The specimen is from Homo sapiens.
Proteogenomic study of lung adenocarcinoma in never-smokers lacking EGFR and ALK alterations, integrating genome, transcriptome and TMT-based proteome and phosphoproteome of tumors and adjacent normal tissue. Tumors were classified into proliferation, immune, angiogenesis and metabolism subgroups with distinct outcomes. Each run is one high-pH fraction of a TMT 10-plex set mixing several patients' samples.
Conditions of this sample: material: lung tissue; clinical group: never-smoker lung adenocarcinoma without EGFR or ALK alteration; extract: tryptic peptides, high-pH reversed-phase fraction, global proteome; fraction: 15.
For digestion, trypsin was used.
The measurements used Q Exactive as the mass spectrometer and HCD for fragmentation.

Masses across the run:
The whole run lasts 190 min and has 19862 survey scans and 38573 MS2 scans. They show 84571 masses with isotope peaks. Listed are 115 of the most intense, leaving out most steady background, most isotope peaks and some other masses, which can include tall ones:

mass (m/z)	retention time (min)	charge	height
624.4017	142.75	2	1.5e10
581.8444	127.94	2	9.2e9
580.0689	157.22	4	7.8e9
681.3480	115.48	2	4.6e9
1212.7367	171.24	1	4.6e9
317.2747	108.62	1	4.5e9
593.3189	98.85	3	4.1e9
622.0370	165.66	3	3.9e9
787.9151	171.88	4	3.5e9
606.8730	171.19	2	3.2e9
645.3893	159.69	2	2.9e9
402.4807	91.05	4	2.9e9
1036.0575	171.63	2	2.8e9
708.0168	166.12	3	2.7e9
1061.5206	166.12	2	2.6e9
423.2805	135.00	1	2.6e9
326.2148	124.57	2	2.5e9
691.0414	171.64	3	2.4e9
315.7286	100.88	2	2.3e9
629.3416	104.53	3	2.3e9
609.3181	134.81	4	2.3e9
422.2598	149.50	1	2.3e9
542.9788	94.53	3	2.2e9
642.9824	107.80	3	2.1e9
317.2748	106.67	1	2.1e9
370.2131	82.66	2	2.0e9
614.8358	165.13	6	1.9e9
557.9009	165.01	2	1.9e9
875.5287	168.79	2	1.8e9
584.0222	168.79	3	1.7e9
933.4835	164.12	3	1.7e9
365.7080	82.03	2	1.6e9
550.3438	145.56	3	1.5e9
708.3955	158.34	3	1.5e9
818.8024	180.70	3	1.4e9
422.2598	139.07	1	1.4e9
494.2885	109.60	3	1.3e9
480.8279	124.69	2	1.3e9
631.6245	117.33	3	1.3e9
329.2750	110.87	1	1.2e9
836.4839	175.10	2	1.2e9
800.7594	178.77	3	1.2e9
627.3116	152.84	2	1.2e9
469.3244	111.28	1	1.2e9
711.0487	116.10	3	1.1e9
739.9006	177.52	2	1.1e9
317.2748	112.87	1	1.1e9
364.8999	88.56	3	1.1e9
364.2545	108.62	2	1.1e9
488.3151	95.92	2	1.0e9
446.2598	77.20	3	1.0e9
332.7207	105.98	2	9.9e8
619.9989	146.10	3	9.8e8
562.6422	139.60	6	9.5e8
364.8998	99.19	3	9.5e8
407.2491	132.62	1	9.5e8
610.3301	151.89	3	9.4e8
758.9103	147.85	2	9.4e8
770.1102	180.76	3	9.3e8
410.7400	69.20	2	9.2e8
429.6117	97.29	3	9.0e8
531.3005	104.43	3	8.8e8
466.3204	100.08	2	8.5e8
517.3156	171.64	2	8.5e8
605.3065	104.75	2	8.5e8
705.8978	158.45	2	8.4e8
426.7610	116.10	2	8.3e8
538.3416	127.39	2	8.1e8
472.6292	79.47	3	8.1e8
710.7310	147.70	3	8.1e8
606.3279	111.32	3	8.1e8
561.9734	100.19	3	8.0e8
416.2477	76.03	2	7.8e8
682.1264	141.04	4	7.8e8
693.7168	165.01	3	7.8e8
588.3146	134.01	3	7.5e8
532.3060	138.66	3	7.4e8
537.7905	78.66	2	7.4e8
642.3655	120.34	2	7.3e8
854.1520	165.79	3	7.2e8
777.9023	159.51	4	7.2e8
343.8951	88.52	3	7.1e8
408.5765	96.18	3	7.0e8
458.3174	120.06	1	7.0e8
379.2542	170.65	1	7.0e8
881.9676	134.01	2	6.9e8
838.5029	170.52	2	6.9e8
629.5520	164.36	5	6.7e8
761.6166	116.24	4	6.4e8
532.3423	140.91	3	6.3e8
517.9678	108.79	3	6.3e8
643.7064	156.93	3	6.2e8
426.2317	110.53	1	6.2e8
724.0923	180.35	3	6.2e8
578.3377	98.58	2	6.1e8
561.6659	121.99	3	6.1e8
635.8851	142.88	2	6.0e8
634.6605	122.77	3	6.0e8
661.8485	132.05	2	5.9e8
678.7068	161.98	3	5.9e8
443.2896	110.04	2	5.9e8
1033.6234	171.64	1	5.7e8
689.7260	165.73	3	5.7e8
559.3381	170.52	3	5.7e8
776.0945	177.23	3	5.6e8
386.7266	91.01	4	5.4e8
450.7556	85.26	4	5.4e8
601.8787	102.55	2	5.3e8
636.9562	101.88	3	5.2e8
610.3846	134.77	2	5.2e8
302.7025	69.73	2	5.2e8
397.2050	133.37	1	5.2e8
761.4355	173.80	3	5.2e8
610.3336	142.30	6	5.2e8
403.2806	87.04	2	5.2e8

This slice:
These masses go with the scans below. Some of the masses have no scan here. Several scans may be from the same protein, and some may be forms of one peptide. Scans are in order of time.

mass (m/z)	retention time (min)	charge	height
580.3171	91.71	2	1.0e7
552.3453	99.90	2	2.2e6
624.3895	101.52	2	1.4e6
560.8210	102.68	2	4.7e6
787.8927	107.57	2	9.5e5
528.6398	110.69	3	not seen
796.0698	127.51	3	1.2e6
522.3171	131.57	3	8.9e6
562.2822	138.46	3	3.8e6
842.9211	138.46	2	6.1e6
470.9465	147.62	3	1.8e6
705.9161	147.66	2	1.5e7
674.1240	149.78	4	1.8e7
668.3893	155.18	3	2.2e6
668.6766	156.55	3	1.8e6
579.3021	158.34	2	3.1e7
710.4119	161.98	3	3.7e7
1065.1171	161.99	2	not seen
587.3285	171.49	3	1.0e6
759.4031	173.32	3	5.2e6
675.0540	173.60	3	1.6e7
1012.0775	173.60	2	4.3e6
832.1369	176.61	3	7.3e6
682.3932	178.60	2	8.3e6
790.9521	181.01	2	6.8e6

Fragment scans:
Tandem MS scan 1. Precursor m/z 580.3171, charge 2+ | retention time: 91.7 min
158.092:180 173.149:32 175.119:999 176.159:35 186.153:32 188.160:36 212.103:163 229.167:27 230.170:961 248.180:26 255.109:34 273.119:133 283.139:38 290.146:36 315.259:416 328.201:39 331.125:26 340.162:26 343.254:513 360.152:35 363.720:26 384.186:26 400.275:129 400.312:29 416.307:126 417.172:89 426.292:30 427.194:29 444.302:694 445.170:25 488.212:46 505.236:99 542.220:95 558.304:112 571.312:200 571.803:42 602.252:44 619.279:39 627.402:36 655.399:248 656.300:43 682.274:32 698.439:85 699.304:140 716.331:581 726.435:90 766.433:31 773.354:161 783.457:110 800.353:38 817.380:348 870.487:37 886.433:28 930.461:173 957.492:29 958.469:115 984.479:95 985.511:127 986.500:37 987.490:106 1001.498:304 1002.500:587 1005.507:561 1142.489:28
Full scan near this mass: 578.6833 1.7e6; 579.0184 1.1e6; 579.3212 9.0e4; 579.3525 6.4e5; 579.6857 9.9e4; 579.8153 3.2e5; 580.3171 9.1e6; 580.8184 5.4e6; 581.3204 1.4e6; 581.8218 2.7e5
First choice: (tmt)-LTPNAGSDR, 0.99
From: E3 SUMO-protein ligase RanBP2 (RANBP2, P49792)
Peak identities: {"175.119": "y1", "230.170": "whole tag", "444.302": "b2", "716.331": "y7", "343.254": "b1", "315.259": "a1", "817.380": "y8", "655.399": "b4", "571.312": "precursor-H2O^2", "158.092": "y1-NH3", "212.103": "internal PN", "699.304": "y7-NH3", "273.119": "y2-NH3", "985.511": "b8", "416.307": "a2", "783.457": "b6", "505.236": "y5", "542.220": "internal PNAGSD", "726.435": "b5", "417.172": "y4-NH3", "698.439": "a5", "488.212": "y5-NH3", "602.252": "y6-NH3", "571.803": "precursor-NH3^2", "619.279": "y6", "800.353": "y8-NH3", "283.139": "internal PNA", "870.487": "b7", "627.402": "a4", "290.146": "y2", "360.152": "y3-NH3", "766.433": "b6-NH3", "426.292": "b2-H2O", "427.194": "internal PNAGS", "331.125": "internal AGSD", "340.162": "internal PNAG", "384.186": "internal TPNA"}

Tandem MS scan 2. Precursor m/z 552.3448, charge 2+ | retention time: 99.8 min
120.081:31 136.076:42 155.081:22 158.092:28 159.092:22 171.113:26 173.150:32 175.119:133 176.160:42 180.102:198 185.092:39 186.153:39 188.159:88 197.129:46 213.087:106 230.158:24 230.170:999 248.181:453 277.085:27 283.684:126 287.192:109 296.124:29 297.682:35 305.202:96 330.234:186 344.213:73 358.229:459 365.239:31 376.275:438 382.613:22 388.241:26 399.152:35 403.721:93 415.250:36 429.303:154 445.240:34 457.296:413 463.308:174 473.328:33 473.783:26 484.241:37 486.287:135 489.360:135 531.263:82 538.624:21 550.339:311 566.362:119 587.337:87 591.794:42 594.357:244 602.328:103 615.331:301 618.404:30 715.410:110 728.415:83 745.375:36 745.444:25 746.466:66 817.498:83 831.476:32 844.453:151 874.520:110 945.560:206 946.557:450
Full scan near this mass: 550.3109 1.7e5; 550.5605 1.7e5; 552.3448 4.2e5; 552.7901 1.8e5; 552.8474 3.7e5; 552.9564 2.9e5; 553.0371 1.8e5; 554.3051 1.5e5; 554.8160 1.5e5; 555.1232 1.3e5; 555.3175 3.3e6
First choice: (tmt)-GAGAELK(tmt), 0.99
From: 182 kDa tankyrase-1-binding protein (TNKS1BP1, Q9C0C2)
Peak identities: {"230.170": "whole tag", "358.229": "b2", "376.275": "y1", "615.331": "b5", "330.234": "a2", "486.287": "b4", "489.360": "y2", "287.192": "b1", "587.337": "a5", "728.415": "b6", "817.498": "y6", "746.466": "y5", "415.250": "b3", "618.404": "y3"}

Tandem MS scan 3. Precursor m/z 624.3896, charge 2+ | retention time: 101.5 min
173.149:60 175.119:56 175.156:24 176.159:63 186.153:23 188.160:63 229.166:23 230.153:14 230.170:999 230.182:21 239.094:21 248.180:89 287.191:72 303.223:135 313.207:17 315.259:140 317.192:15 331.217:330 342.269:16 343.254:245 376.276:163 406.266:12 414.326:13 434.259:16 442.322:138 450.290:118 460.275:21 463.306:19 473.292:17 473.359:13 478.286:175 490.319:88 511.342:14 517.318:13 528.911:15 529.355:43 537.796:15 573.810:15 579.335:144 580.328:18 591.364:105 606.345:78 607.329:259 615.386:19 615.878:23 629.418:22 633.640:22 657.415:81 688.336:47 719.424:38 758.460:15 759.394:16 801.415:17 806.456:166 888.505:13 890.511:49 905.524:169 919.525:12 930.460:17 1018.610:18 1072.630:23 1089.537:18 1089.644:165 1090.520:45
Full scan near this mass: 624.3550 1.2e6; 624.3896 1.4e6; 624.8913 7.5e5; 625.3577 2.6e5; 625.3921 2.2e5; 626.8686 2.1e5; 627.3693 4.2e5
First choice: (tmt)-IVSQTNK(tmt), 0.99
From: Uncharacterized protein FLJ45252 (Q6ZSR9)
Peak identities: {"230.170": "whole tag", "343.254": "b1", "905.524": "y6", "806.456": "y5", "376.276": "y1", "315.259": "a1", "442.322": "b2", "591.364": "y3", "490.319": "y2", "657.415": "b4", "529.355": "b3", "719.424": "y4", "615.878": "precursor-NH3^2", "629.418": "a4", "615.386": "precursor-H2O^2", "473.292": "y2-NH3", "758.460": "b5", "511.342": "b3-H2O", "888.505": "y6-NH3", "414.326": "a2"}

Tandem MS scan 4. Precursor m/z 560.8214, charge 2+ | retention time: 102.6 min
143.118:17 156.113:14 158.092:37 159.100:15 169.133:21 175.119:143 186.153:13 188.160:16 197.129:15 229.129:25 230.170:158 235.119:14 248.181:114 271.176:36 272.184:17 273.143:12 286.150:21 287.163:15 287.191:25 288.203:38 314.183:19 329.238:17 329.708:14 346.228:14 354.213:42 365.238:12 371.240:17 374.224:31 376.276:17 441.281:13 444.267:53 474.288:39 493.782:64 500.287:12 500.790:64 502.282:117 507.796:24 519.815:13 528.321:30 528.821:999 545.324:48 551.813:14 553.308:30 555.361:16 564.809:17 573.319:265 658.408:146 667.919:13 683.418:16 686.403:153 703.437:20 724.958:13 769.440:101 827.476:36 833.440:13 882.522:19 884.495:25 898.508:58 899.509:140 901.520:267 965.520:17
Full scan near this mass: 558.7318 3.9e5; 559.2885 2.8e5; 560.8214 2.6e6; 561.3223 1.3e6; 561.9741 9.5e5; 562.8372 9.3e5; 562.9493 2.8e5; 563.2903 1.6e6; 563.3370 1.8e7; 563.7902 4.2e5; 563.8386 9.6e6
First choice: (tmt)-GSQAIM(ox)LR, 0.99
From: Laminin subunit beta-3 (LAMB3, Q13751)
Peak identities: {"528.821": "precursor-CH4SO^2", "573.319": "b4", "230.170": "whole tag", "686.403": "b5", "658.408": "a5", "175.119": "y1", "502.282": "b3", "769.440": "b6-CH4SO", "545.324": "a4", "474.288": "a3", "288.203": "y2", "158.092": "y1-NH3", "271.176": "y2-NH3", "374.224": "b2", "287.191": "b1", "882.522": "b7-CH4SO", "371.240": "y3-CH4SO", "555.361": "y5-CH4SO", "683.418": "y6-CH4SO", "346.228": "a2", "551.813": "precursor-H2O^2", "833.440": "b6"}

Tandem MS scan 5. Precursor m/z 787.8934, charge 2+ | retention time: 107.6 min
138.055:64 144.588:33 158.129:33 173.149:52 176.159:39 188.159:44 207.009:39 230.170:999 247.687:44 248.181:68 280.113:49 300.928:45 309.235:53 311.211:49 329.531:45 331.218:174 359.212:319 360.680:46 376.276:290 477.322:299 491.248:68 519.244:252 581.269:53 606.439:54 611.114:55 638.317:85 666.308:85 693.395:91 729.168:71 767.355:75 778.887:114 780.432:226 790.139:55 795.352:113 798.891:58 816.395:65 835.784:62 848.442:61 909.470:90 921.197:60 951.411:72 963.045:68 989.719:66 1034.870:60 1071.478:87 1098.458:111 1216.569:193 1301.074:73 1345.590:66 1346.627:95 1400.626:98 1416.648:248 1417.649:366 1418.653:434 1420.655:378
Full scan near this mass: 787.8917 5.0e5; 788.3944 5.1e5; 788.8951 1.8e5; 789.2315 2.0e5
First choice: (tmt)-EC(cam)FESSETK(tmt), 0.99
From: Nesprin-2 (SYNE2, Q8WXH0)
Peak identities: {"230.170": "whole tag", "359.212": "b1", "477.322": "y2", "376.276": "y1", "519.244": "b2", "780.432": "y5", "1216.569": "y8", "331.218": "a1", "778.887": "precursor-H2O^2", "795.352": "b4", "1098.458": "b7", "693.395": "y4", "909.470": "y6", "638.317": "a3", "666.308": "b3", "767.355": "a4", "951.411": "b6-H2O", "491.248": "a2"}

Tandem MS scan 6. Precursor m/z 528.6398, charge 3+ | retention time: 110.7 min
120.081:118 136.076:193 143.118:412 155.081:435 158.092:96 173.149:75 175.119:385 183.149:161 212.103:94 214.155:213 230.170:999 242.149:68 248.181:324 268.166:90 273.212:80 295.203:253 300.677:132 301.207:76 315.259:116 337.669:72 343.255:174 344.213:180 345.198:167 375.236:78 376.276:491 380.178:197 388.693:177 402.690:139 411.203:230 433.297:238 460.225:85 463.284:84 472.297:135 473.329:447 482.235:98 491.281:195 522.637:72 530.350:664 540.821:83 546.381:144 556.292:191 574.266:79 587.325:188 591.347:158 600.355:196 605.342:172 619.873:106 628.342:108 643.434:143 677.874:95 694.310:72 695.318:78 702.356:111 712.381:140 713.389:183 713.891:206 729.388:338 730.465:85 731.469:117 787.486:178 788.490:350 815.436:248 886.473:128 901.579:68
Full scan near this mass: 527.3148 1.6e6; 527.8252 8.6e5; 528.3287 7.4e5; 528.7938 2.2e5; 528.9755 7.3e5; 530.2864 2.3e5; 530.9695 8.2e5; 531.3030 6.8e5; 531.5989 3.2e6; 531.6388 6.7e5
First choice: (tmt)-LEQVRPQELSR, 0.99
From: Genetic suppressor element 1 (GSE1, Q14687)
Peak identities: {"230.170": "whole tag", "175.119": "y1", "729.388": "y6", "600.355": "b3", "343.255": "b1", "605.342": "b8^2", "472.297": "b2", "315.259": "a1", "158.092": "y1-NH3", "540.821": "b7^2", "375.236": "y3", "522.637": "precursor-H2O^3"}

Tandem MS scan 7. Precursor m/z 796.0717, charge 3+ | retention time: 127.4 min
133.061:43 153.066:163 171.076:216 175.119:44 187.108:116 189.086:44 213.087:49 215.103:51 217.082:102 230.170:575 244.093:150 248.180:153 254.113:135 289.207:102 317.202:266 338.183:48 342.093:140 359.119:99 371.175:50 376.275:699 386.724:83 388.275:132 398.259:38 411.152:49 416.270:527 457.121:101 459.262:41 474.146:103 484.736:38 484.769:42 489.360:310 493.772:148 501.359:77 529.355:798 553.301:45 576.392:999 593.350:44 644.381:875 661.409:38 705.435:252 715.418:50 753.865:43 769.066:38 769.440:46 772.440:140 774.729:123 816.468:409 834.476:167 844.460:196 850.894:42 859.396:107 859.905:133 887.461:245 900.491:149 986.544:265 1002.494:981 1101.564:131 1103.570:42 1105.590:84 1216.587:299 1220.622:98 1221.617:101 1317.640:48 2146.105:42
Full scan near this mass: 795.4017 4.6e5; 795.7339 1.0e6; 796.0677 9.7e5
First choice: (tmt)-SVLDQDDVDTSM(ox)EESLK(tmt) isolated at M+1, 0.90
From: Nesprin-2 (SYNE2, Q8WXH0)
Peak identities: {"576.392": "y3", "1002.494": "b7", "644.381": "b4", "529.355": "b3", "376.275": "y1", "230.170": "whole tag", "416.270": "b2", "816.468": "y5-H2O", "489.360": "y2", "1216.587": "b9", "317.202": "b1", "705.435": "y4", "887.461": "b6", "171.076": "internal TS-H2O", "834.476": "y5", "244.093": "internal DQ", "772.440": "b5", "388.275": "a2", "1101.564": "b8", "187.108": "internal DV-CO", "474.146": "internal DQDD", "289.207": "a1", "217.082": "internal DT", "1221.617": "y9-CH4SO iso1", "359.119": "internal DQD", "1220.622": "y9-CH4SO", "1105.590": "y8-CH4SO", "501.359": "a3", "215.103": "internal DV", "1317.640": "b10", "189.086": "internal TS", "398.259": "b2-H2O"}

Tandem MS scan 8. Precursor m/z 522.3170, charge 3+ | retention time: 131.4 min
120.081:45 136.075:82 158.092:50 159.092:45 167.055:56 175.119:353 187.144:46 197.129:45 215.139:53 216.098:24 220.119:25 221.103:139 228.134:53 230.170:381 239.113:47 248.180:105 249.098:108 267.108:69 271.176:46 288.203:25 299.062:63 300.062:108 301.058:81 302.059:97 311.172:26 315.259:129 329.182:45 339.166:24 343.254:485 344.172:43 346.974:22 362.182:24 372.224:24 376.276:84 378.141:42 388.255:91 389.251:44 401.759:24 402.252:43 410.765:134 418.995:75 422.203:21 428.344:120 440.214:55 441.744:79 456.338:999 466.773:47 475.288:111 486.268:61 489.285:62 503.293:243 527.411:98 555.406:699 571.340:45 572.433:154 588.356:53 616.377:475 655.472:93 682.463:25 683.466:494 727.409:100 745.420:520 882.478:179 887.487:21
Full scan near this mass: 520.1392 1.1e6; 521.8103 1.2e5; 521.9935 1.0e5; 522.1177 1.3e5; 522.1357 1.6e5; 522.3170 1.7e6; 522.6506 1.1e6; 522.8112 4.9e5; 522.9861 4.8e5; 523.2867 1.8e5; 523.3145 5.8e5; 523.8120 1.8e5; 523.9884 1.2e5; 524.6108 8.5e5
First choice: (tmt)-LLVQHEINTLR, 0.99
From: E3 SUMO-protein ligase RanBP2 (RANBP2, P49792) (or a close relative)
Peak identities: {"456.338": "b2", "555.406": "b3", "745.420": "y6", "683.466": "b4", "343.254": "b1", "616.377": "y5", "230.170": "whole tag", "175.119": "y1", "503.293": "y4", "882.478": "y7", "410.765": "b5^2", "315.259": "a1", "428.344": "a2", "475.288": "b6^2", "249.098": "internal HE-H2O", "727.409": "y6-H2O", "527.411": "a3", "655.472": "a4", "441.744": "y7^2", "267.108": "internal HE", "486.268": "y4-NH3", "228.134": "internal VQ", "215.139": "internal TL", "158.092": "y1-NH3", "466.773": "b6-NH3^2", "239.113": "internal HE-CO", "271.176": "y2-NH3", "187.144": "internal TL-CO", "329.182": "internal INT", "197.129": "internal TL-H2O", "389.251": "y3", "402.252": "b5-NH3^2", "311.172": "internal INT-H2O", "288.203": "y2", "216.098": "internal NT", "401.759": "b5-H2O^2", "372.224": "y3-NH3"}

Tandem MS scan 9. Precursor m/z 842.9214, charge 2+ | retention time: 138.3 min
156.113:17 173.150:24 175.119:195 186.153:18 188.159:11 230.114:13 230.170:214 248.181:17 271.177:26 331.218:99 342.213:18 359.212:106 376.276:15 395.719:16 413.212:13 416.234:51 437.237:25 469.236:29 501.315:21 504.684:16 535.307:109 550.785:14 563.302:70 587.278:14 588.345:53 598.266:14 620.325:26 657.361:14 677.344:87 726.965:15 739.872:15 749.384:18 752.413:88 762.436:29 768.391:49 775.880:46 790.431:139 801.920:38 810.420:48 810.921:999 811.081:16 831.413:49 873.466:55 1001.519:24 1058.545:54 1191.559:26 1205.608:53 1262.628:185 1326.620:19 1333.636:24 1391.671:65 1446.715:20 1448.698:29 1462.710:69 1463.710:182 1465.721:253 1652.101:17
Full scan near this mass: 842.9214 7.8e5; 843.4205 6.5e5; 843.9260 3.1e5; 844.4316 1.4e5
First choice: (tmt)-EGFGGLM(ox)C(cam)SAAAIR, 0.99
From: Laminin subunit beta-3 (LAMB3, Q13751)
Peak identities: {"810.921": "precursor-CH4SO^2", "230.170": "whole tag", "175.119": "y1", "1262.628": "y13-CH4SO", "790.431": "b6", "535.307": "a3", "359.212": "b1", "331.218": "a1", "677.344": "b5", "563.302": "b3", "873.466": "b7-CH4SO", "1058.545": "y11-CH4SO", "588.345": "y6", "1205.608": "y12-CH4SO", "416.234": "b2", "831.413": "y8-CH4SO", "762.436": "a6", "1191.559": "b10-CH4SO", "620.325": "b4", "271.177": "y2-NH3", "1333.636": "b12-CH4SO", "1001.519": "y10-CH4SO", "501.315": "y5", "1446.715": "b13-CH4SO", "342.213": "y3-NH3", "230.114": "internal SAA"}

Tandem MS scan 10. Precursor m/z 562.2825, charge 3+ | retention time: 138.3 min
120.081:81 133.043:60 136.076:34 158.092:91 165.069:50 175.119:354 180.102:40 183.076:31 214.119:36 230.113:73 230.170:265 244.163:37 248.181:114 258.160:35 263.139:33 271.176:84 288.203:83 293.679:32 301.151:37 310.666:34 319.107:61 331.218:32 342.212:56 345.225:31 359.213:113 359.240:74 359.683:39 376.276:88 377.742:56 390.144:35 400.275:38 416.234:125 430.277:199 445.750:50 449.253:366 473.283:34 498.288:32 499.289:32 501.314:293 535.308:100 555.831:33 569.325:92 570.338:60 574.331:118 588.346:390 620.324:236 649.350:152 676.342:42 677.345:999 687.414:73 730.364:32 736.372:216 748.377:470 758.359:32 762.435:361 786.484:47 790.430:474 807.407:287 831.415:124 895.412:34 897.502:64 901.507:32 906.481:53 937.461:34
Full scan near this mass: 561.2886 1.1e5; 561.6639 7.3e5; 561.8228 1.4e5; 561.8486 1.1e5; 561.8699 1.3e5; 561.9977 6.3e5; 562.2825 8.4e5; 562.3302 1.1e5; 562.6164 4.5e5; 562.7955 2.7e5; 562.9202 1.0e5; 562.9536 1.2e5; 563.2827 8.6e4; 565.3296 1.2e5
Same neutral mass as scan 9, at another charge and at about the same time. Recurring here: that scan's b1, b2, b4, b5, b6, y1, y5 and y6.
First choice: (tmt)-EGFGGLM(ox)C(cam)SAAAIR, 0.99
From: Laminin subunit beta-3 (LAMB3, Q13751)
Peak identities: {"677.345": "b5", "790.430": "b6", "748.377": "y7", "588.346": "y6", "762.435": "a6", "175.119": "y1", "501.314": "y5", "230.170": "whole tag", "620.324": "b4", "430.277": "y4", "649.350": "a5", "416.234": "b2", "831.415": "y8-CH4SO", "359.213": "b1", "535.308": "a3", "158.092": "y1-NH3", "271.176": "y2-NH3", "288.203": "y2", "120.081": "imm F", "359.240": "y3", "230.113": "internal SAA", "319.107": "internal C(cam)SA", "133.043": "imm C(cam)", "570.338": "y6-H2O", "342.212": "y3-NH3", "301.151": "internal SAAA", "214.119": "internal AAA", "390.144": "internal C(cam)SAA", "895.412": "y8", "937.461": "b7", "331.218": "a1", "730.364": "y7-H2O"}

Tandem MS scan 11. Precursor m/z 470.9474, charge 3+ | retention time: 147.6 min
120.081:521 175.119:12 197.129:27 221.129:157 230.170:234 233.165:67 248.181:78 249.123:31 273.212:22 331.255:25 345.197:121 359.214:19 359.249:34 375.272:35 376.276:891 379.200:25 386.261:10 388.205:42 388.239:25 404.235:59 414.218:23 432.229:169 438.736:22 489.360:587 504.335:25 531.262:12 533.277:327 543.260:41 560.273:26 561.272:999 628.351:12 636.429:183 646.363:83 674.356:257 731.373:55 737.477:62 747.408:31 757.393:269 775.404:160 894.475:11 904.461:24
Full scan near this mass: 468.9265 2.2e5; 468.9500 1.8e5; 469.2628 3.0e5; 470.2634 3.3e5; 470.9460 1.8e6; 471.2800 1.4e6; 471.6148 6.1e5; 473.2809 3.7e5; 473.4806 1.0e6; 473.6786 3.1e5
First choice: (tmt)-DSEITFIK(tmt), 0.99
From: Complement C5 (C5, P01031)
Peak identities: {"561.272": "b3", "376.276": "y1", "489.360": "y2", "120.081": "imm F", "533.277": "a3", "757.393": "b5-H2O", "674.356": "b4", "230.170": "whole tag", "636.429": "y3", "432.229": "b2", "775.404": "b5", "221.129": "internal TF-CO", "345.197": "b1", "646.363": "a4", "737.477": "y4", "404.235": "a2", "543.260": "b3-H2O", "359.249": "y1-NH3", "747.408": "a5", "249.123": "internal TF", "904.461": "b6-H2O", "414.218": "b2-H2O"}

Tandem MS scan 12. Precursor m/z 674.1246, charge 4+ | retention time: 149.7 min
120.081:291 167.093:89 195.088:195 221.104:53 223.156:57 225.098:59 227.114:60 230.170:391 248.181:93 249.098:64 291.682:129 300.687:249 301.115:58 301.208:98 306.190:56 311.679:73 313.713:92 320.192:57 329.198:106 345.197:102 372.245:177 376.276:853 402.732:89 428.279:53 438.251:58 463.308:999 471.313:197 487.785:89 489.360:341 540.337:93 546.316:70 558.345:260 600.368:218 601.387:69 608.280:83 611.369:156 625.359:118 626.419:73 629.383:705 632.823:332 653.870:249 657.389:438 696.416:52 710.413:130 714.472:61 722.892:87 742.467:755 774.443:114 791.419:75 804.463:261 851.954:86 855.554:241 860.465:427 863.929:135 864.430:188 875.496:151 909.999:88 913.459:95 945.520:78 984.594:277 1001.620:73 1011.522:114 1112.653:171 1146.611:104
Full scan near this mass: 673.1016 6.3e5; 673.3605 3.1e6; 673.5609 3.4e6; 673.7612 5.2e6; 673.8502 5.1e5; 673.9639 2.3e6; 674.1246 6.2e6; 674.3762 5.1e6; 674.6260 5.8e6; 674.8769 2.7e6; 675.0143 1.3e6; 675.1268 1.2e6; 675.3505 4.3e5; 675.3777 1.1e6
First choice: (tmt)-AAVSALLEQHGLQGDVAFGHSK(tmt), 0.99
From: Unconventional myosin-Ig (MYO1G, B0I1T2)
Peak identities: {"463.308": "y2", "376.276": "y1", "742.467": "b6", "629.383": "b5", "657.389": "y4", "860.465": "b15^2", "230.170": "whole tag", "120.081": "imm F", "984.594": "b8", "804.463": "y5", "558.345": "b4", "300.687": "y3^2", "653.870": "b11^2", "855.554": "b7", "600.368": "y3", "471.313": "b3", "195.088": "internal HG", "372.245": "b2", "1112.653": "b9", "611.369": "b5-H2O", "875.496": "y6", "710.413": "b12^2", "291.682": "y3-H2O^2", "625.359": "b10^2", "774.443": "b13^2", "329.198": "y4^2", "1146.611": "y9", "301.208": "b1", "540.337": "b4-H2O", "402.732": "y5^2", "167.093": "internal HG-CO", "487.785": "y7^2", "909.999": "b16^2", "722.892": "y12^2", "851.954": "b15-NH3^2", "945.520": "b17^2", "791.419": "y13^2", "601.387": "a5", "714.472": "a6", "225.098": "internal HS", "301.115": "internal QGD", "438.251": "y6^2", "320.192": "y4-H2O^2", "223.156": "y2-H2O^2"}

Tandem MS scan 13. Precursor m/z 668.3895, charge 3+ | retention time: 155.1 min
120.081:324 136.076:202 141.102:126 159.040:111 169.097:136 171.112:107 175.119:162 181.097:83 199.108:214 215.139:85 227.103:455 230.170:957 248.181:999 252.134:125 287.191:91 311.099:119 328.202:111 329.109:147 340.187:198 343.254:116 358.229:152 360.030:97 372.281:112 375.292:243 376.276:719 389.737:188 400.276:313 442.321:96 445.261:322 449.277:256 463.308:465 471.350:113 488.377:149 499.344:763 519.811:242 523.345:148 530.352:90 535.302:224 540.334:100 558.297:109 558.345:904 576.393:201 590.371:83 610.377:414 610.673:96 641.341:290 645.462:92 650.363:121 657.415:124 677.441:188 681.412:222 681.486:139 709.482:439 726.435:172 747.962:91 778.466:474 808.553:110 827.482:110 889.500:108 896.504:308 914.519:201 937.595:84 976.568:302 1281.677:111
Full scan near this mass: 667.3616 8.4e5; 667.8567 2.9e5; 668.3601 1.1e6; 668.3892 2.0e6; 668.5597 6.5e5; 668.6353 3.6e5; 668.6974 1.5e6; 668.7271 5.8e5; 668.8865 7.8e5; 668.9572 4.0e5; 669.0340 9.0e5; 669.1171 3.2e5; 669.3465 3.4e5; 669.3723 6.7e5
First choice: (tmt)-QSLPATSIPTPASFK(tmt), 0.99
From: E3 SUMO-protein ligase RanBP2 (RANBP2, P49792)
Peak identities: {"230.170": "whole tag", "558.345": "b3", "376.276": "y1", "778.466": "y5", "610.377": "y3", "120.081": "imm F", "445.261": "b2", "896.504": "b7-H2O", "976.568": "y7", "681.412": "y4", "914.519": "b7", "389.737": "y5^2", "726.435": "b5", "358.229": "b1", "523.345": "y2", "827.482": "b6", "540.334": "b3-H2O", "530.352": "a3"}

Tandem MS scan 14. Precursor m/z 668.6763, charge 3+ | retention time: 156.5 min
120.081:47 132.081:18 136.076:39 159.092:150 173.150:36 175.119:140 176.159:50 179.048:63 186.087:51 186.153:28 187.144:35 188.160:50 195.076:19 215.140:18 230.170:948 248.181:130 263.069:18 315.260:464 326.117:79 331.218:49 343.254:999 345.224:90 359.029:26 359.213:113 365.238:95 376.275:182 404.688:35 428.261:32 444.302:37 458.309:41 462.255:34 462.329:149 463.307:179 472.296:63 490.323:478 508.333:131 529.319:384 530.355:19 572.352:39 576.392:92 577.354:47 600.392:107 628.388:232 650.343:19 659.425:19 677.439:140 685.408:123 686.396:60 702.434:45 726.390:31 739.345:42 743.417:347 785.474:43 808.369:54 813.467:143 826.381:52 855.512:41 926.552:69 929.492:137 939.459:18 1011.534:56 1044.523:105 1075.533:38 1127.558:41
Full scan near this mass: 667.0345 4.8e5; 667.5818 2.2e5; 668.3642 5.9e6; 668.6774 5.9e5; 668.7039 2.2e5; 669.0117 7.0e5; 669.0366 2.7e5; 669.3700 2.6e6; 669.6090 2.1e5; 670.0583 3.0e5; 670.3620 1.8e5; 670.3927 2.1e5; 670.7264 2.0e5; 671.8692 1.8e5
First choice: (tmt)-ELGVGQM(ox)DWGNNLGLR, 0.99
From: 182 kDa tankyrase-1-binding protein (TNKS1BP1, Q9C0C2)
Peak identities: {"230.170": "whole tag", "529.319": "b3", "743.417": "y7", "628.388": "b4", "159.092": "imm W", "813.467": "b6", "175.119": "y1", "929.492": "y8", "685.408": "b5", "359.213": "b1", "600.392": "a4", "1044.523": "y9", "345.224": "y3", "472.296": "b2", "686.396": "y6", "1011.534": "b8-CH4SO", "331.218": "a1", "785.474": "a6", "458.309": "y4", "1127.558": "y10-CH4SO", "572.352": "y5", "1075.533": "b8", "444.302": "a2", "726.390": "y7-NH3"}

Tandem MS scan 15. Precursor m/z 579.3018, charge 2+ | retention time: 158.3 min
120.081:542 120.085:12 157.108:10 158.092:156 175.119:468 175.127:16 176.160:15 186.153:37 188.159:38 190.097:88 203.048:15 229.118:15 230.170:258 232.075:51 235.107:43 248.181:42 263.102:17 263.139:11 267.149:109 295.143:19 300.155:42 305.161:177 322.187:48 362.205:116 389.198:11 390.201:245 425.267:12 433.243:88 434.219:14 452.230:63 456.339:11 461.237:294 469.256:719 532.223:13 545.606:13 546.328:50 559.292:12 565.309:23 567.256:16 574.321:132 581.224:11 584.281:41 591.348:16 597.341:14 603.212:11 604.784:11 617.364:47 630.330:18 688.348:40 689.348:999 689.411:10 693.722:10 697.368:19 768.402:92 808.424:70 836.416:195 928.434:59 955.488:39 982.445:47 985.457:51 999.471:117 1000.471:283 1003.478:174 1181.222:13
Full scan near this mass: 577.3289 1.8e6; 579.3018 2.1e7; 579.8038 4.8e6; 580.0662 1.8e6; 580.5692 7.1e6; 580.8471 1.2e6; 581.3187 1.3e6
First choice: (tmt)-C(cam)ALDFFR, 0.99
From: NADH dehydrogenase [ubiquinone] 1 alpha subcomplex subunit 8 (NDUFA8, P51970)
Peak identities: {"689.348": "b4", "469.256": "y3", "120.081": "imm F", "175.119": "y1", "461.237": "b2", "230.170": "whole tag", "390.201": "b1", "836.416": "b5", "305.161": "y2-NH3", "158.092": "y1-NH3", "574.321": "b3", "362.205": "a1", "267.149": "internal FF-CO", "768.402": "y6", "433.243": "a2", "808.424": "a5", "452.230": "y3-NH3", "546.328": "a3", "322.187": "y2", "235.107": "internal DF-CO", "300.155": "internal ALD", "584.281": "y4", "295.143": "internal FF", "697.368": "y5", "263.102": "internal DF", "567.256": "y4-NH3", "229.118": "internal LD", "157.108": "y1-H2O"}

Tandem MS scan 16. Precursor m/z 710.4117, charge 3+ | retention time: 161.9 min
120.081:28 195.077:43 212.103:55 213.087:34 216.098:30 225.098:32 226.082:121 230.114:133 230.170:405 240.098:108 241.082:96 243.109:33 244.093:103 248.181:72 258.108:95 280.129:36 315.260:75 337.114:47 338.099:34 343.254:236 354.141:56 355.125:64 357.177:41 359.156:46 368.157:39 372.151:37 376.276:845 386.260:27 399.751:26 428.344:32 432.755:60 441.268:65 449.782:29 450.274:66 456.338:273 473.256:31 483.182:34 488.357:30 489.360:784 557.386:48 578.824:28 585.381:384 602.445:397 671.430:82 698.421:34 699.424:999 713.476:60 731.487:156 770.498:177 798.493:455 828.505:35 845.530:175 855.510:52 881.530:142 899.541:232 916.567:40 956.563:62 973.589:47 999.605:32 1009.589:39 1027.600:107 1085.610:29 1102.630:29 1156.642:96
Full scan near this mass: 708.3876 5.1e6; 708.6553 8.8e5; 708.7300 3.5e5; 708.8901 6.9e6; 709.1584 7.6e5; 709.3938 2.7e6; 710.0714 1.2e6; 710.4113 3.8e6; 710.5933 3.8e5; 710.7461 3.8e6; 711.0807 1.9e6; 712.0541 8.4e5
First choice: (tmt)-LLENVTQEQNELLK(tmt), 0.99
From: Nesprin-2 (SYNE2, Q8WXH0)
Peak identities: {"699.424": "b4", "376.276": "y1", "489.360": "y2", "798.493": "b5", "230.170": "whole tag", "602.445": "y3", "585.381": "b3", "456.338": "b2", "343.254": "b1", "899.541": "b6", "770.498": "a5", "845.530": "y5", "731.487": "y4", "881.530": "b6-H2O", "230.114": "internal TQ", "226.082": "internal EN-H2O", "240.098": "internal QE-H2O", "1027.600": "b7", "244.093": "internal EN", "1156.642": "b8", "258.108": "internal QE", "671.430": "a4", "315.260": "a1", "956.563": "y6-NH3", "713.476": "y4-H2O", "354.141": "internal EQN-H2O", "212.103": "internal TQ-H2O", "557.386": "a3", "973.589": "y6", "359.156": "internal TQE", "357.177": "internal LEN", "1009.589": "b7-H2O", "372.151": "internal EQN", "828.505": "y5-NH3", "243.109": "internal QN", "428.344": "a2", "999.605": "a7", "216.098": "internal EN-CO", "1102.630": "y7", "1085.610": "y7-NH3"}

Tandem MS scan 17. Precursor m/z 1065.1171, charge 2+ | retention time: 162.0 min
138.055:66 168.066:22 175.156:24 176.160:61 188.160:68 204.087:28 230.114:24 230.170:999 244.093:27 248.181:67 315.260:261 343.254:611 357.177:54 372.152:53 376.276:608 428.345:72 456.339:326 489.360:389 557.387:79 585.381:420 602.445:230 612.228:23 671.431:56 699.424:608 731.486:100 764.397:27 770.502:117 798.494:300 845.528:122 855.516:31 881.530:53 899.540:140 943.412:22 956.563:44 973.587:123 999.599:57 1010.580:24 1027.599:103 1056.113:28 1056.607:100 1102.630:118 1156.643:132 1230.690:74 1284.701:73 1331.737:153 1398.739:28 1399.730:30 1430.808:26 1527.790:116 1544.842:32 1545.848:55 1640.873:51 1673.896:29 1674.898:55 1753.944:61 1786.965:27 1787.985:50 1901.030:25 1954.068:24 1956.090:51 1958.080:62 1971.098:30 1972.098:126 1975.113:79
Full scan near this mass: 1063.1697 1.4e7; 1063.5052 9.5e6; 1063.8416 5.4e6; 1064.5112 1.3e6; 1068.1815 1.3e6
The same neutral mass as scan 16, at another charge and at about the same time. Recurring here: scan 16's b8, y1, y2, y3, y4, y5, y6 and y7.
First choice: (tmt)-LLENVTQEQNELLK(tmt), 0.99
From: Nesprin-2 (SYNE2, Q8WXH0)
Peak identities: {"230.170": "whole tag", "343.254": "b1", "376.276": "y1", "699.424": "b4", "585.381": "b3", "489.360": "y2", "456.339": "b2", "798.494": "b5", "315.260": "a1", "602.445": "y3", "1331.737": "y9", "899.540": "b6", "1156.643": "b8", "973.587": "y6", "845.528": "y5", "1102.630": "y7", "770.502": "a5", "1527.790": "b11", "1027.599": "b7", "731.486": "y4", "1056.607": "precursor-NH3^2", "557.387": "a3", "1230.690": "y8", "1284.701": "b9", "428.345": "a2", "1753.944": "b13", "999.599": "a7", "671.431": "a4", "1674.898": "y12 iso1", "1545.848": "y11 iso1", "357.177": "internal LEN", "881.530": "b6-H2O", "372.152": "internal EQN", "1640.873": "b12", "956.563": "y6-NH3", "1544.842": "y11", "1673.896": "y12", "1056.113": "precursor-H2O^2", "1398.739": "b10", "244.093": "internal EN", "1786.965": "y13", "1430.808": "y10", "1010.580": "b7-NH3", "230.114": "internal TQ"}

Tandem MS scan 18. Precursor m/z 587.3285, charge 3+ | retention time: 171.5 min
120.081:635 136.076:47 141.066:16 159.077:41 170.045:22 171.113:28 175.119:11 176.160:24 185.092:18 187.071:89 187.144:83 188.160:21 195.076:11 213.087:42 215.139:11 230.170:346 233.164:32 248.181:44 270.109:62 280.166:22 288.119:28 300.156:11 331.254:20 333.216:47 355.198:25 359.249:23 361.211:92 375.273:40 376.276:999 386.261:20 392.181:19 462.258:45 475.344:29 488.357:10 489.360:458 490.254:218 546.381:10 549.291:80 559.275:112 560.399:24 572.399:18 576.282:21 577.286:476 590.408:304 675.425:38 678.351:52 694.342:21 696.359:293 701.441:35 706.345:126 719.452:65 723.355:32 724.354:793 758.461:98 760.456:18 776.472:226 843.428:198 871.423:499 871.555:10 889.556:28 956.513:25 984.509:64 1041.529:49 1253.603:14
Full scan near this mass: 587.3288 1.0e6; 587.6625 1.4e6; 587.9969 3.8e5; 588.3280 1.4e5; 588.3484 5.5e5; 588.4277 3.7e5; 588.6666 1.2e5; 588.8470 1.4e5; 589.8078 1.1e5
First choice: (tmt)-MESFFLGETLK(tmt), 0.99
From: Endoplasmic reticulum mannosyl-oligosaccharide 1,2-alpha-mannosidase (MAN1B1, Q9UKM7)
Peak identities: {"376.276": "y1", "724.354": "b4", "120.081": "imm F", "871.423": "b5", "577.286": "b3", "489.360": "y2", "230.170": "whole tag", "590.408": "y3", "696.359": "a4", "776.472": "y5", "490.254": "b2", "843.428": "a5", "706.345": "b4-H2O", "559.275": "b3-H2O", "758.461": "y5-H2O", "361.211": "b1", "187.071": "internal GE", "187.144": "internal TL-CO", "549.291": "a3", "719.452": "y4", "984.509": "b6", "270.109": "internal GET-H2O", "1041.529": "b7", "333.216": "a1", "462.258": "a2", "159.077": "internal GE-CO", "701.441": "y4-H2O", "288.119": "internal GET", "171.113": "internal LG", "889.556": "y6", "956.513": "a6", "359.249": "y1-NH3", "572.399": "y3-H2O", "1253.603": "b9-H2O", "300.156": "internal LGE", "215.139": "internal TL"}

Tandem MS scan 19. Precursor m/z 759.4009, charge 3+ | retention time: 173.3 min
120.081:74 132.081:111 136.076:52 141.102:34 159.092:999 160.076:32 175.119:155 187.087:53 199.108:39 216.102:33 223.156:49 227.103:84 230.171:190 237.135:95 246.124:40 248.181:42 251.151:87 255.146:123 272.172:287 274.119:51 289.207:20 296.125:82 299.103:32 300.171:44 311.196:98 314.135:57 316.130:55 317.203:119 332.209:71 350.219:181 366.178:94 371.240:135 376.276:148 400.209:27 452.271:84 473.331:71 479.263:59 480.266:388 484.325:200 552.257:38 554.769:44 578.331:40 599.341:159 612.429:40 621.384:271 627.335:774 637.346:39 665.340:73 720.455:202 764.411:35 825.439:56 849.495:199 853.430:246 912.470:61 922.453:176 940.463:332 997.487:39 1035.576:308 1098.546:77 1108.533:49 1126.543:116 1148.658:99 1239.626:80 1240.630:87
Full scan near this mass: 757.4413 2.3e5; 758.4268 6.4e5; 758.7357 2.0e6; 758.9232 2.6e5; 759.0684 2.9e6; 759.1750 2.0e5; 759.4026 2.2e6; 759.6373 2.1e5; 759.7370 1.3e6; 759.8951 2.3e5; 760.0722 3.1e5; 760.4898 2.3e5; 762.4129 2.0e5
First choice: (tmt)-SYFPESWLWEVHLVPR isolated at M+2, 0.99
From: Complement C5 (C5, P01031)
Peak identities: {"159.092": "imm W", "627.335": "b3", "480.266": "b2", "940.463": "b6", "1035.576": "y8", "272.172": "y2", "621.384": "y5", "853.430": "b5", "720.455": "y6", "484.325": "y4", "849.495": "y7", "230.171": "whole tag", "350.219": "internal VHL", "922.453": "b6-H2O", "599.341": "a3", "175.119": "y1", "371.240": "y3", "255.146": "y2-NH3", "317.203": "b1", "1126.543": "b7", "1148.658": "y9", "311.196": "y5^2", "237.135": "internal VH", "366.178": "internal EVH", "1240.630": "b8 iso1", "251.151": "internal HL", "452.271": "a2", "227.103": "internal PE", "296.125": "internal PES-H2O", "1239.626": "b8", "1098.546": "a7", "120.081": "imm F", "912.470": "a6", "479.263": "internal EVHL", "314.135": "internal PES", "825.439": "a5", "316.130": "internal WE", "136.076": "imm Y", "274.119": "internal SW", "223.156": "internal HL-CO", "1108.533": "b7-H2O", "300.171": "internal WL", "246.124": "internal SW-CO", "199.108": "internal PE-CO", "552.257": "internal WEVH", "289.207": "a1"}

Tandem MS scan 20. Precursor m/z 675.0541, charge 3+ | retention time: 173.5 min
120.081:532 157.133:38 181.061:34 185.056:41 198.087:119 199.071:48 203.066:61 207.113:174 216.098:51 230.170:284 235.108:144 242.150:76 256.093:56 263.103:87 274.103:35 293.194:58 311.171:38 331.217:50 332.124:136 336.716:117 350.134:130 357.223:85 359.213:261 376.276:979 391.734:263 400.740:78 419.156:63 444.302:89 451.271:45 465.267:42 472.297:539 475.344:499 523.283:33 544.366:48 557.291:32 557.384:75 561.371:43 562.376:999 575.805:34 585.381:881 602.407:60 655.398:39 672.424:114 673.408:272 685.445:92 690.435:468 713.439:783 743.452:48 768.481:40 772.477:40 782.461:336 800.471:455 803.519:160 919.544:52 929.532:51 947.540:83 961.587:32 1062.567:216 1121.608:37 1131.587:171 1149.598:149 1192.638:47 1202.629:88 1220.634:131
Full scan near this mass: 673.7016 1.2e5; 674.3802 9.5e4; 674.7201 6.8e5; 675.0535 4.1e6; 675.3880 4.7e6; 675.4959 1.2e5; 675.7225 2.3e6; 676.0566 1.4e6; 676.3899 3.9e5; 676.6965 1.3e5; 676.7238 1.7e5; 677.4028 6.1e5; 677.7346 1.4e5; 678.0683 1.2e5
First choice: (tmt)-ELLQSFDSALQSVK(tmt), 0.99
From: E3 SUMO-protein ligase RanBP2 (RANBP2, P49792)
Peak identities: {"562.376": "y3", "376.276": "y1", "585.381": "b3", "713.439": "b4", "472.297": "b2", "120.081": "imm F", "475.344": "y2", "690.435": "y4", "800.471": "b5", "782.461": "b5-H2O", "230.170": "whole tag", "673.408": "y4-NH3", "359.213": "b1", "1062.567": "b7", "207.113": "internal SF-CO", "1131.587": "b8-H2O", "803.519": "y5", "1149.598": "b8", "235.108": "internal SF", "332.124": "internal SFD-H2O", "1220.634": "b9", "350.134": "internal SFD", "198.087": "internal QS-H2O", "336.716": "y4-H2O^2", "672.424": "y4-H2O", "685.445": "a4", "444.302": "a2", "1202.629": "b9-H2O", "263.103": "internal FD", "947.540": "b6", "242.150": "internal LQ", "557.384": "a3", "203.066": "internal DS", "256.093": "internal DSA-H2O", "919.544": "a6", "216.098": "internal QS", "929.532": "b6-H2O", "331.217": "a1", "544.366": "y3-H2O", "1192.638": "a9", "185.056": "internal DS-H2O", "772.477": "a5", "1121.608": "a8", "274.103": "internal DSA", "961.587": "y7"}

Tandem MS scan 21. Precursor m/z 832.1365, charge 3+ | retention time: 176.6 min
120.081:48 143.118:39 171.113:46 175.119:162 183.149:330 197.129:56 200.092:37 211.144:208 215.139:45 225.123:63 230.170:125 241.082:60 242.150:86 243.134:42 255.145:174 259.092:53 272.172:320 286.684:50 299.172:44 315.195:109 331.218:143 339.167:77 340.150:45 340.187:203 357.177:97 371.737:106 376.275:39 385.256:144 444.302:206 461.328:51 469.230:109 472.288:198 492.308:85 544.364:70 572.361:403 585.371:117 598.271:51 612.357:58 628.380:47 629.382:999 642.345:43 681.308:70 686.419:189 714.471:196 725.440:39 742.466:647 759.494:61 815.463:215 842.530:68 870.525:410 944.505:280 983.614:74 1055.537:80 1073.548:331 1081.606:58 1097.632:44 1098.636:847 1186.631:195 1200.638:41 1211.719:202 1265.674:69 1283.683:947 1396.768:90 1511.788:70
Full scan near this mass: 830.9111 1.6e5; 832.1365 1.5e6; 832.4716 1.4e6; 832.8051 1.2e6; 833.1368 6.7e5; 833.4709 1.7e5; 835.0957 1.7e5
First choice: (tmt)-TLQGLQLDLPLEEETLSLPR, 0.99
From: Laminin subunit beta-3 (LAMB3, Q13751)
Peak identities: {"629.382": "b4", "1283.683": "y11", "1098.636": "b8", "742.466": "b5", "870.525": "b6", "572.361": "b3", "1073.548": "y9", "183.149": "internal LP-CO", "272.172": "y2", "944.505": "y8", "815.463": "y7", "211.144": "internal LP", "444.302": "b2", "340.187": "internal PLE", "1211.719": "b9", "472.288": "y4", "714.471": "a5", "1186.631": "y10", "686.419": "y6", "255.145": "y2-NH3", "175.119": "y1", "385.256": "y3", "331.218": "b1", "230.170": "whole tag", "585.371": "y5", "469.230": "internal PLEE", "357.177": "internal QLD", "1396.768": "y12", "242.150": "internal LQ", "1055.537": "y9-H2O", "983.614": "b7", "544.364": "a3", "1511.788": "y13", "1265.674": "y11-H2O", "842.530": "a6", "225.123": "internal LE-H2O", "241.082": "internal EE-H2O", "1081.606": "b8-NH3", "612.357": "b4-NH3", "197.129": "internal TL-H2O", "259.092": "internal EE", "598.271": "internal PLEEE", "171.113": "internal GL", "215.139": "internal TL", "299.172": "internal LQG", "642.345": "y11^2", "243.134": "internal LE", "143.118": "internal GL-CO", "725.440": "b5-NH3"}

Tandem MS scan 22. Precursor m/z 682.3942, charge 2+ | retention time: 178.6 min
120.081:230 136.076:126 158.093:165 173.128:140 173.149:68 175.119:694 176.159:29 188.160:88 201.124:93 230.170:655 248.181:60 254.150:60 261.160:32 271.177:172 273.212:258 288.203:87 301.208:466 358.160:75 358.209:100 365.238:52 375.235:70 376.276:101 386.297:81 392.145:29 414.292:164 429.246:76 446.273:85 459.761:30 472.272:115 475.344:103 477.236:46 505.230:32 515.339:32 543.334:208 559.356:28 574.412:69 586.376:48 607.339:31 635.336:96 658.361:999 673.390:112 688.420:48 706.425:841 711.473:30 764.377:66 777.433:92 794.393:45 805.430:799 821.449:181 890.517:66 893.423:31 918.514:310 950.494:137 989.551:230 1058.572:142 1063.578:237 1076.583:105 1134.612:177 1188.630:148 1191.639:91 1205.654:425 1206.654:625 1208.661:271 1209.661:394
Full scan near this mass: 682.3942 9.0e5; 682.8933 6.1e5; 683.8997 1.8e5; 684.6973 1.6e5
First choice: (tmt)-ALEDFLASLR, 0.99
From: Nesprin-2 (SYNE2, Q8WXH0)
Peak identities: {"658.361": "b4", "706.425": "y6", "805.430": "b5", "175.119": "y1", "230.170": "whole tag", "301.208": "b1", "918.514": "b6", "273.212": "a1", "1063.578": "y9", "989.551": "b7", "120.081": "imm F", "543.334": "b3", "821.449": "y7", "271.177": "y2-NH3", "158.093": "y1-NH3", "414.292": "b2", "1058.572": "b8-H2O", "173.128": "internal SL-CO", "950.494": "y8", "673.390": "precursor-H2O^2", "1076.583": "b8", "358.209": "y3-NH3", "201.124": "internal SL", "777.433": "a5", "288.203": "y2", "446.273": "y4", "386.297": "a2", "429.246": "y4-NH3", "358.160": "internal LED", "375.235": "y3", "890.517": "a6", "688.420": "y6-H2O", "505.230": "internal LEDF", "261.160": "internal FL", "515.339": "a3", "392.145": "internal EDF", "559.356": "y5"}

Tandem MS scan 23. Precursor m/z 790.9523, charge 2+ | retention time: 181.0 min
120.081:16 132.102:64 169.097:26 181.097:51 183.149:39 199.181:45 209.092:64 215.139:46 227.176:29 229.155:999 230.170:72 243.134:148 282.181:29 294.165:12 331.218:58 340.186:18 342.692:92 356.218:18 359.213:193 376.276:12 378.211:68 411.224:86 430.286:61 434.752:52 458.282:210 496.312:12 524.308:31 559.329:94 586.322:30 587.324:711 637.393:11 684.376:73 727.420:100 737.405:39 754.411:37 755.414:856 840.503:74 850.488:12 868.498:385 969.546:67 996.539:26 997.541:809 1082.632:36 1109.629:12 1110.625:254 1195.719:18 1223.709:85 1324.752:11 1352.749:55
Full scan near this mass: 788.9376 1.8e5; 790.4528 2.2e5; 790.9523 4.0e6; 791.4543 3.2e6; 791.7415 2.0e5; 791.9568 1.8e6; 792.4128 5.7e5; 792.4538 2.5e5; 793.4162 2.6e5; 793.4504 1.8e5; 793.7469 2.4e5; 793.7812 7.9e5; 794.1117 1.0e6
First choice: (tmt)-EVEPALELLEPI, 0.99
From: Rab GDP dissociation inhibitor alpha (GDI1, P31150)
Peak identities: {"229.155": "y2", "755.414": "b5", "997.541": "b7", "587.324": "b3", "868.498": "b6", "1110.625": "b8", "458.282": "b2", "359.213": "b1", "243.134": "internal LE", "727.420": "a5", "559.329": "a3", "411.224": "internal EPAL", "1223.709": "b9", "840.503": "a6", "684.376": "b4", "230.170": "whole tag", "969.546": "a7", "132.102": "y1", "430.286": "a2", "331.218": "a1", "1352.749": "b10", "215.139": "internal LE-CO", "199.181": "internal LL-CO", "737.405": "b5-H2O", "1082.632": "a8", "524.308": "internal PALEL", "282.181": "internal PAL", "227.176": "internal LL", "169.097": "internal PA", "340.186": "y3-H2O", "356.218": "internal LEL", "1195.719": "a9", "850.488": "b6-H2O", "1324.752": "a10", "637.393": "internal PALELL"}

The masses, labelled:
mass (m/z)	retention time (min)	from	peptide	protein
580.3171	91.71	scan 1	(tmt)-LTPNAGSDR	RANBP2
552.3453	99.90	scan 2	(tmt)-GAGAELK(tmt)	TNKS1BP1
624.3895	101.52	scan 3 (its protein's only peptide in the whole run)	(tmt)-IVSQTNK(tmt)	Uncharacterized protein FLJ45252 (Q6ZSR9) (rests on one peptide)
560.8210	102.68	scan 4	(tmt)-GSQAIM(ox)LR	LAMB3
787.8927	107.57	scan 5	(tmt)-EC(cam)FESSETK(tmt)	SYNE2
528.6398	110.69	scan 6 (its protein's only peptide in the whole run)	(tmt)-LEQVRPQELSR	GSE1 (rests on one peptide)
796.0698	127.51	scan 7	(tmt)-SVLDQDDVDTSM(ox)EESLK(tmt) isolated at M+1	SYNE2
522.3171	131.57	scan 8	(tmt)-LLVQHEINTLR	RANBP2 (or a close relative)
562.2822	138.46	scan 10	(tmt)-EGFGGLM(ox)C(cam)SAAAIR	LAMB3
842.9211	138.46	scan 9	(tmt)-EGFGGLM(ox)C(cam)SAAAIR	LAMB3
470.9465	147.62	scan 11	(tmt)-DSEITFIK(tmt)	C5
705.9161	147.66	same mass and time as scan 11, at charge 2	(tmt)-DSEITFIK(tmt)	C5
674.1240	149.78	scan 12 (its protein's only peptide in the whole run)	(tmt)-AAVSALLEQHGLQGDVAFGHSK(tmt)	MYO1G (rests on one peptide)
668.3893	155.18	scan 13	(tmt)-QSLPATSIPTPASFK(tmt)	RANBP2
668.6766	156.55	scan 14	(tmt)-ELGVGQM(ox)DWGNNLGLR	TNKS1BP1
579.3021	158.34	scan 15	(tmt)-C(cam)ALDFFR	NDUFA8
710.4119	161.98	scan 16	(tmt)-LLENVTQEQNELLK(tmt)	SYNE2
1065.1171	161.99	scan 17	(tmt)-LLENVTQEQNELLK(tmt)	SYNE2
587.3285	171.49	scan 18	(tmt)-MESFFLGETLK(tmt)	MAN1B1
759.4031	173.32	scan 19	(tmt)-SYFPESWLWEVHLVPR isolated at M+2	C5
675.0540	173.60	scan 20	(tmt)-ELLQSFDSALQSVK(tmt)	RANBP2
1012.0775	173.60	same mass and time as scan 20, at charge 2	(tmt)-ELLQSFDSALQSVK(tmt)	RANBP2
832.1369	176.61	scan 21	(tmt)-TLQGLQLDLPLEEETLSLPR	LAMB3
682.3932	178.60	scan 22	(tmt)-ALEDFLASLR	SYNE2
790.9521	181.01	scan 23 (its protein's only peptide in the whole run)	(tmt)-EVEPALELLEPI	GDI1 (rests on one peptide)

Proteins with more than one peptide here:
- Scans 1, 8, 13 and 20: 4 peptides of E3 SUMO-protein ligase RanBP2 (RANBP2, P49792). These scans cover residues 257-270, 553-563, 1254-1262 and 1508-1522 of its 3224 residues. 1 of the peptides could also come from a close relative.
- Scans 2 and 14: 2 peptides of 182 kDa tankyrase-1-binding protein (TNKS1BP1, Q9C0C2). These scans cover residues 702-708 and 1303-1318 of its 1729 residues.
- Scans 4, 9, 10 and 21: 3 peptides of Laminin subunit beta-3 (LAMB3, Q13751). These scans cover residues 504-517, 661-680 and 1136-1143 of its 1172 residues.
- Scans 5, 7, 16, 17 and 22: 4 peptides of Nesprin-2 (SYNE2, Q8WXH0). These scans cover residues 755-771, 1324-1333, 1860-1868 and 3979-3992 of its 6885 residues.
- Scans 11 and 19: 2 peptides of Complement C5 (C5, P01031). These scans cover residues 767-782 and 1595-1602 of its 1676 residues.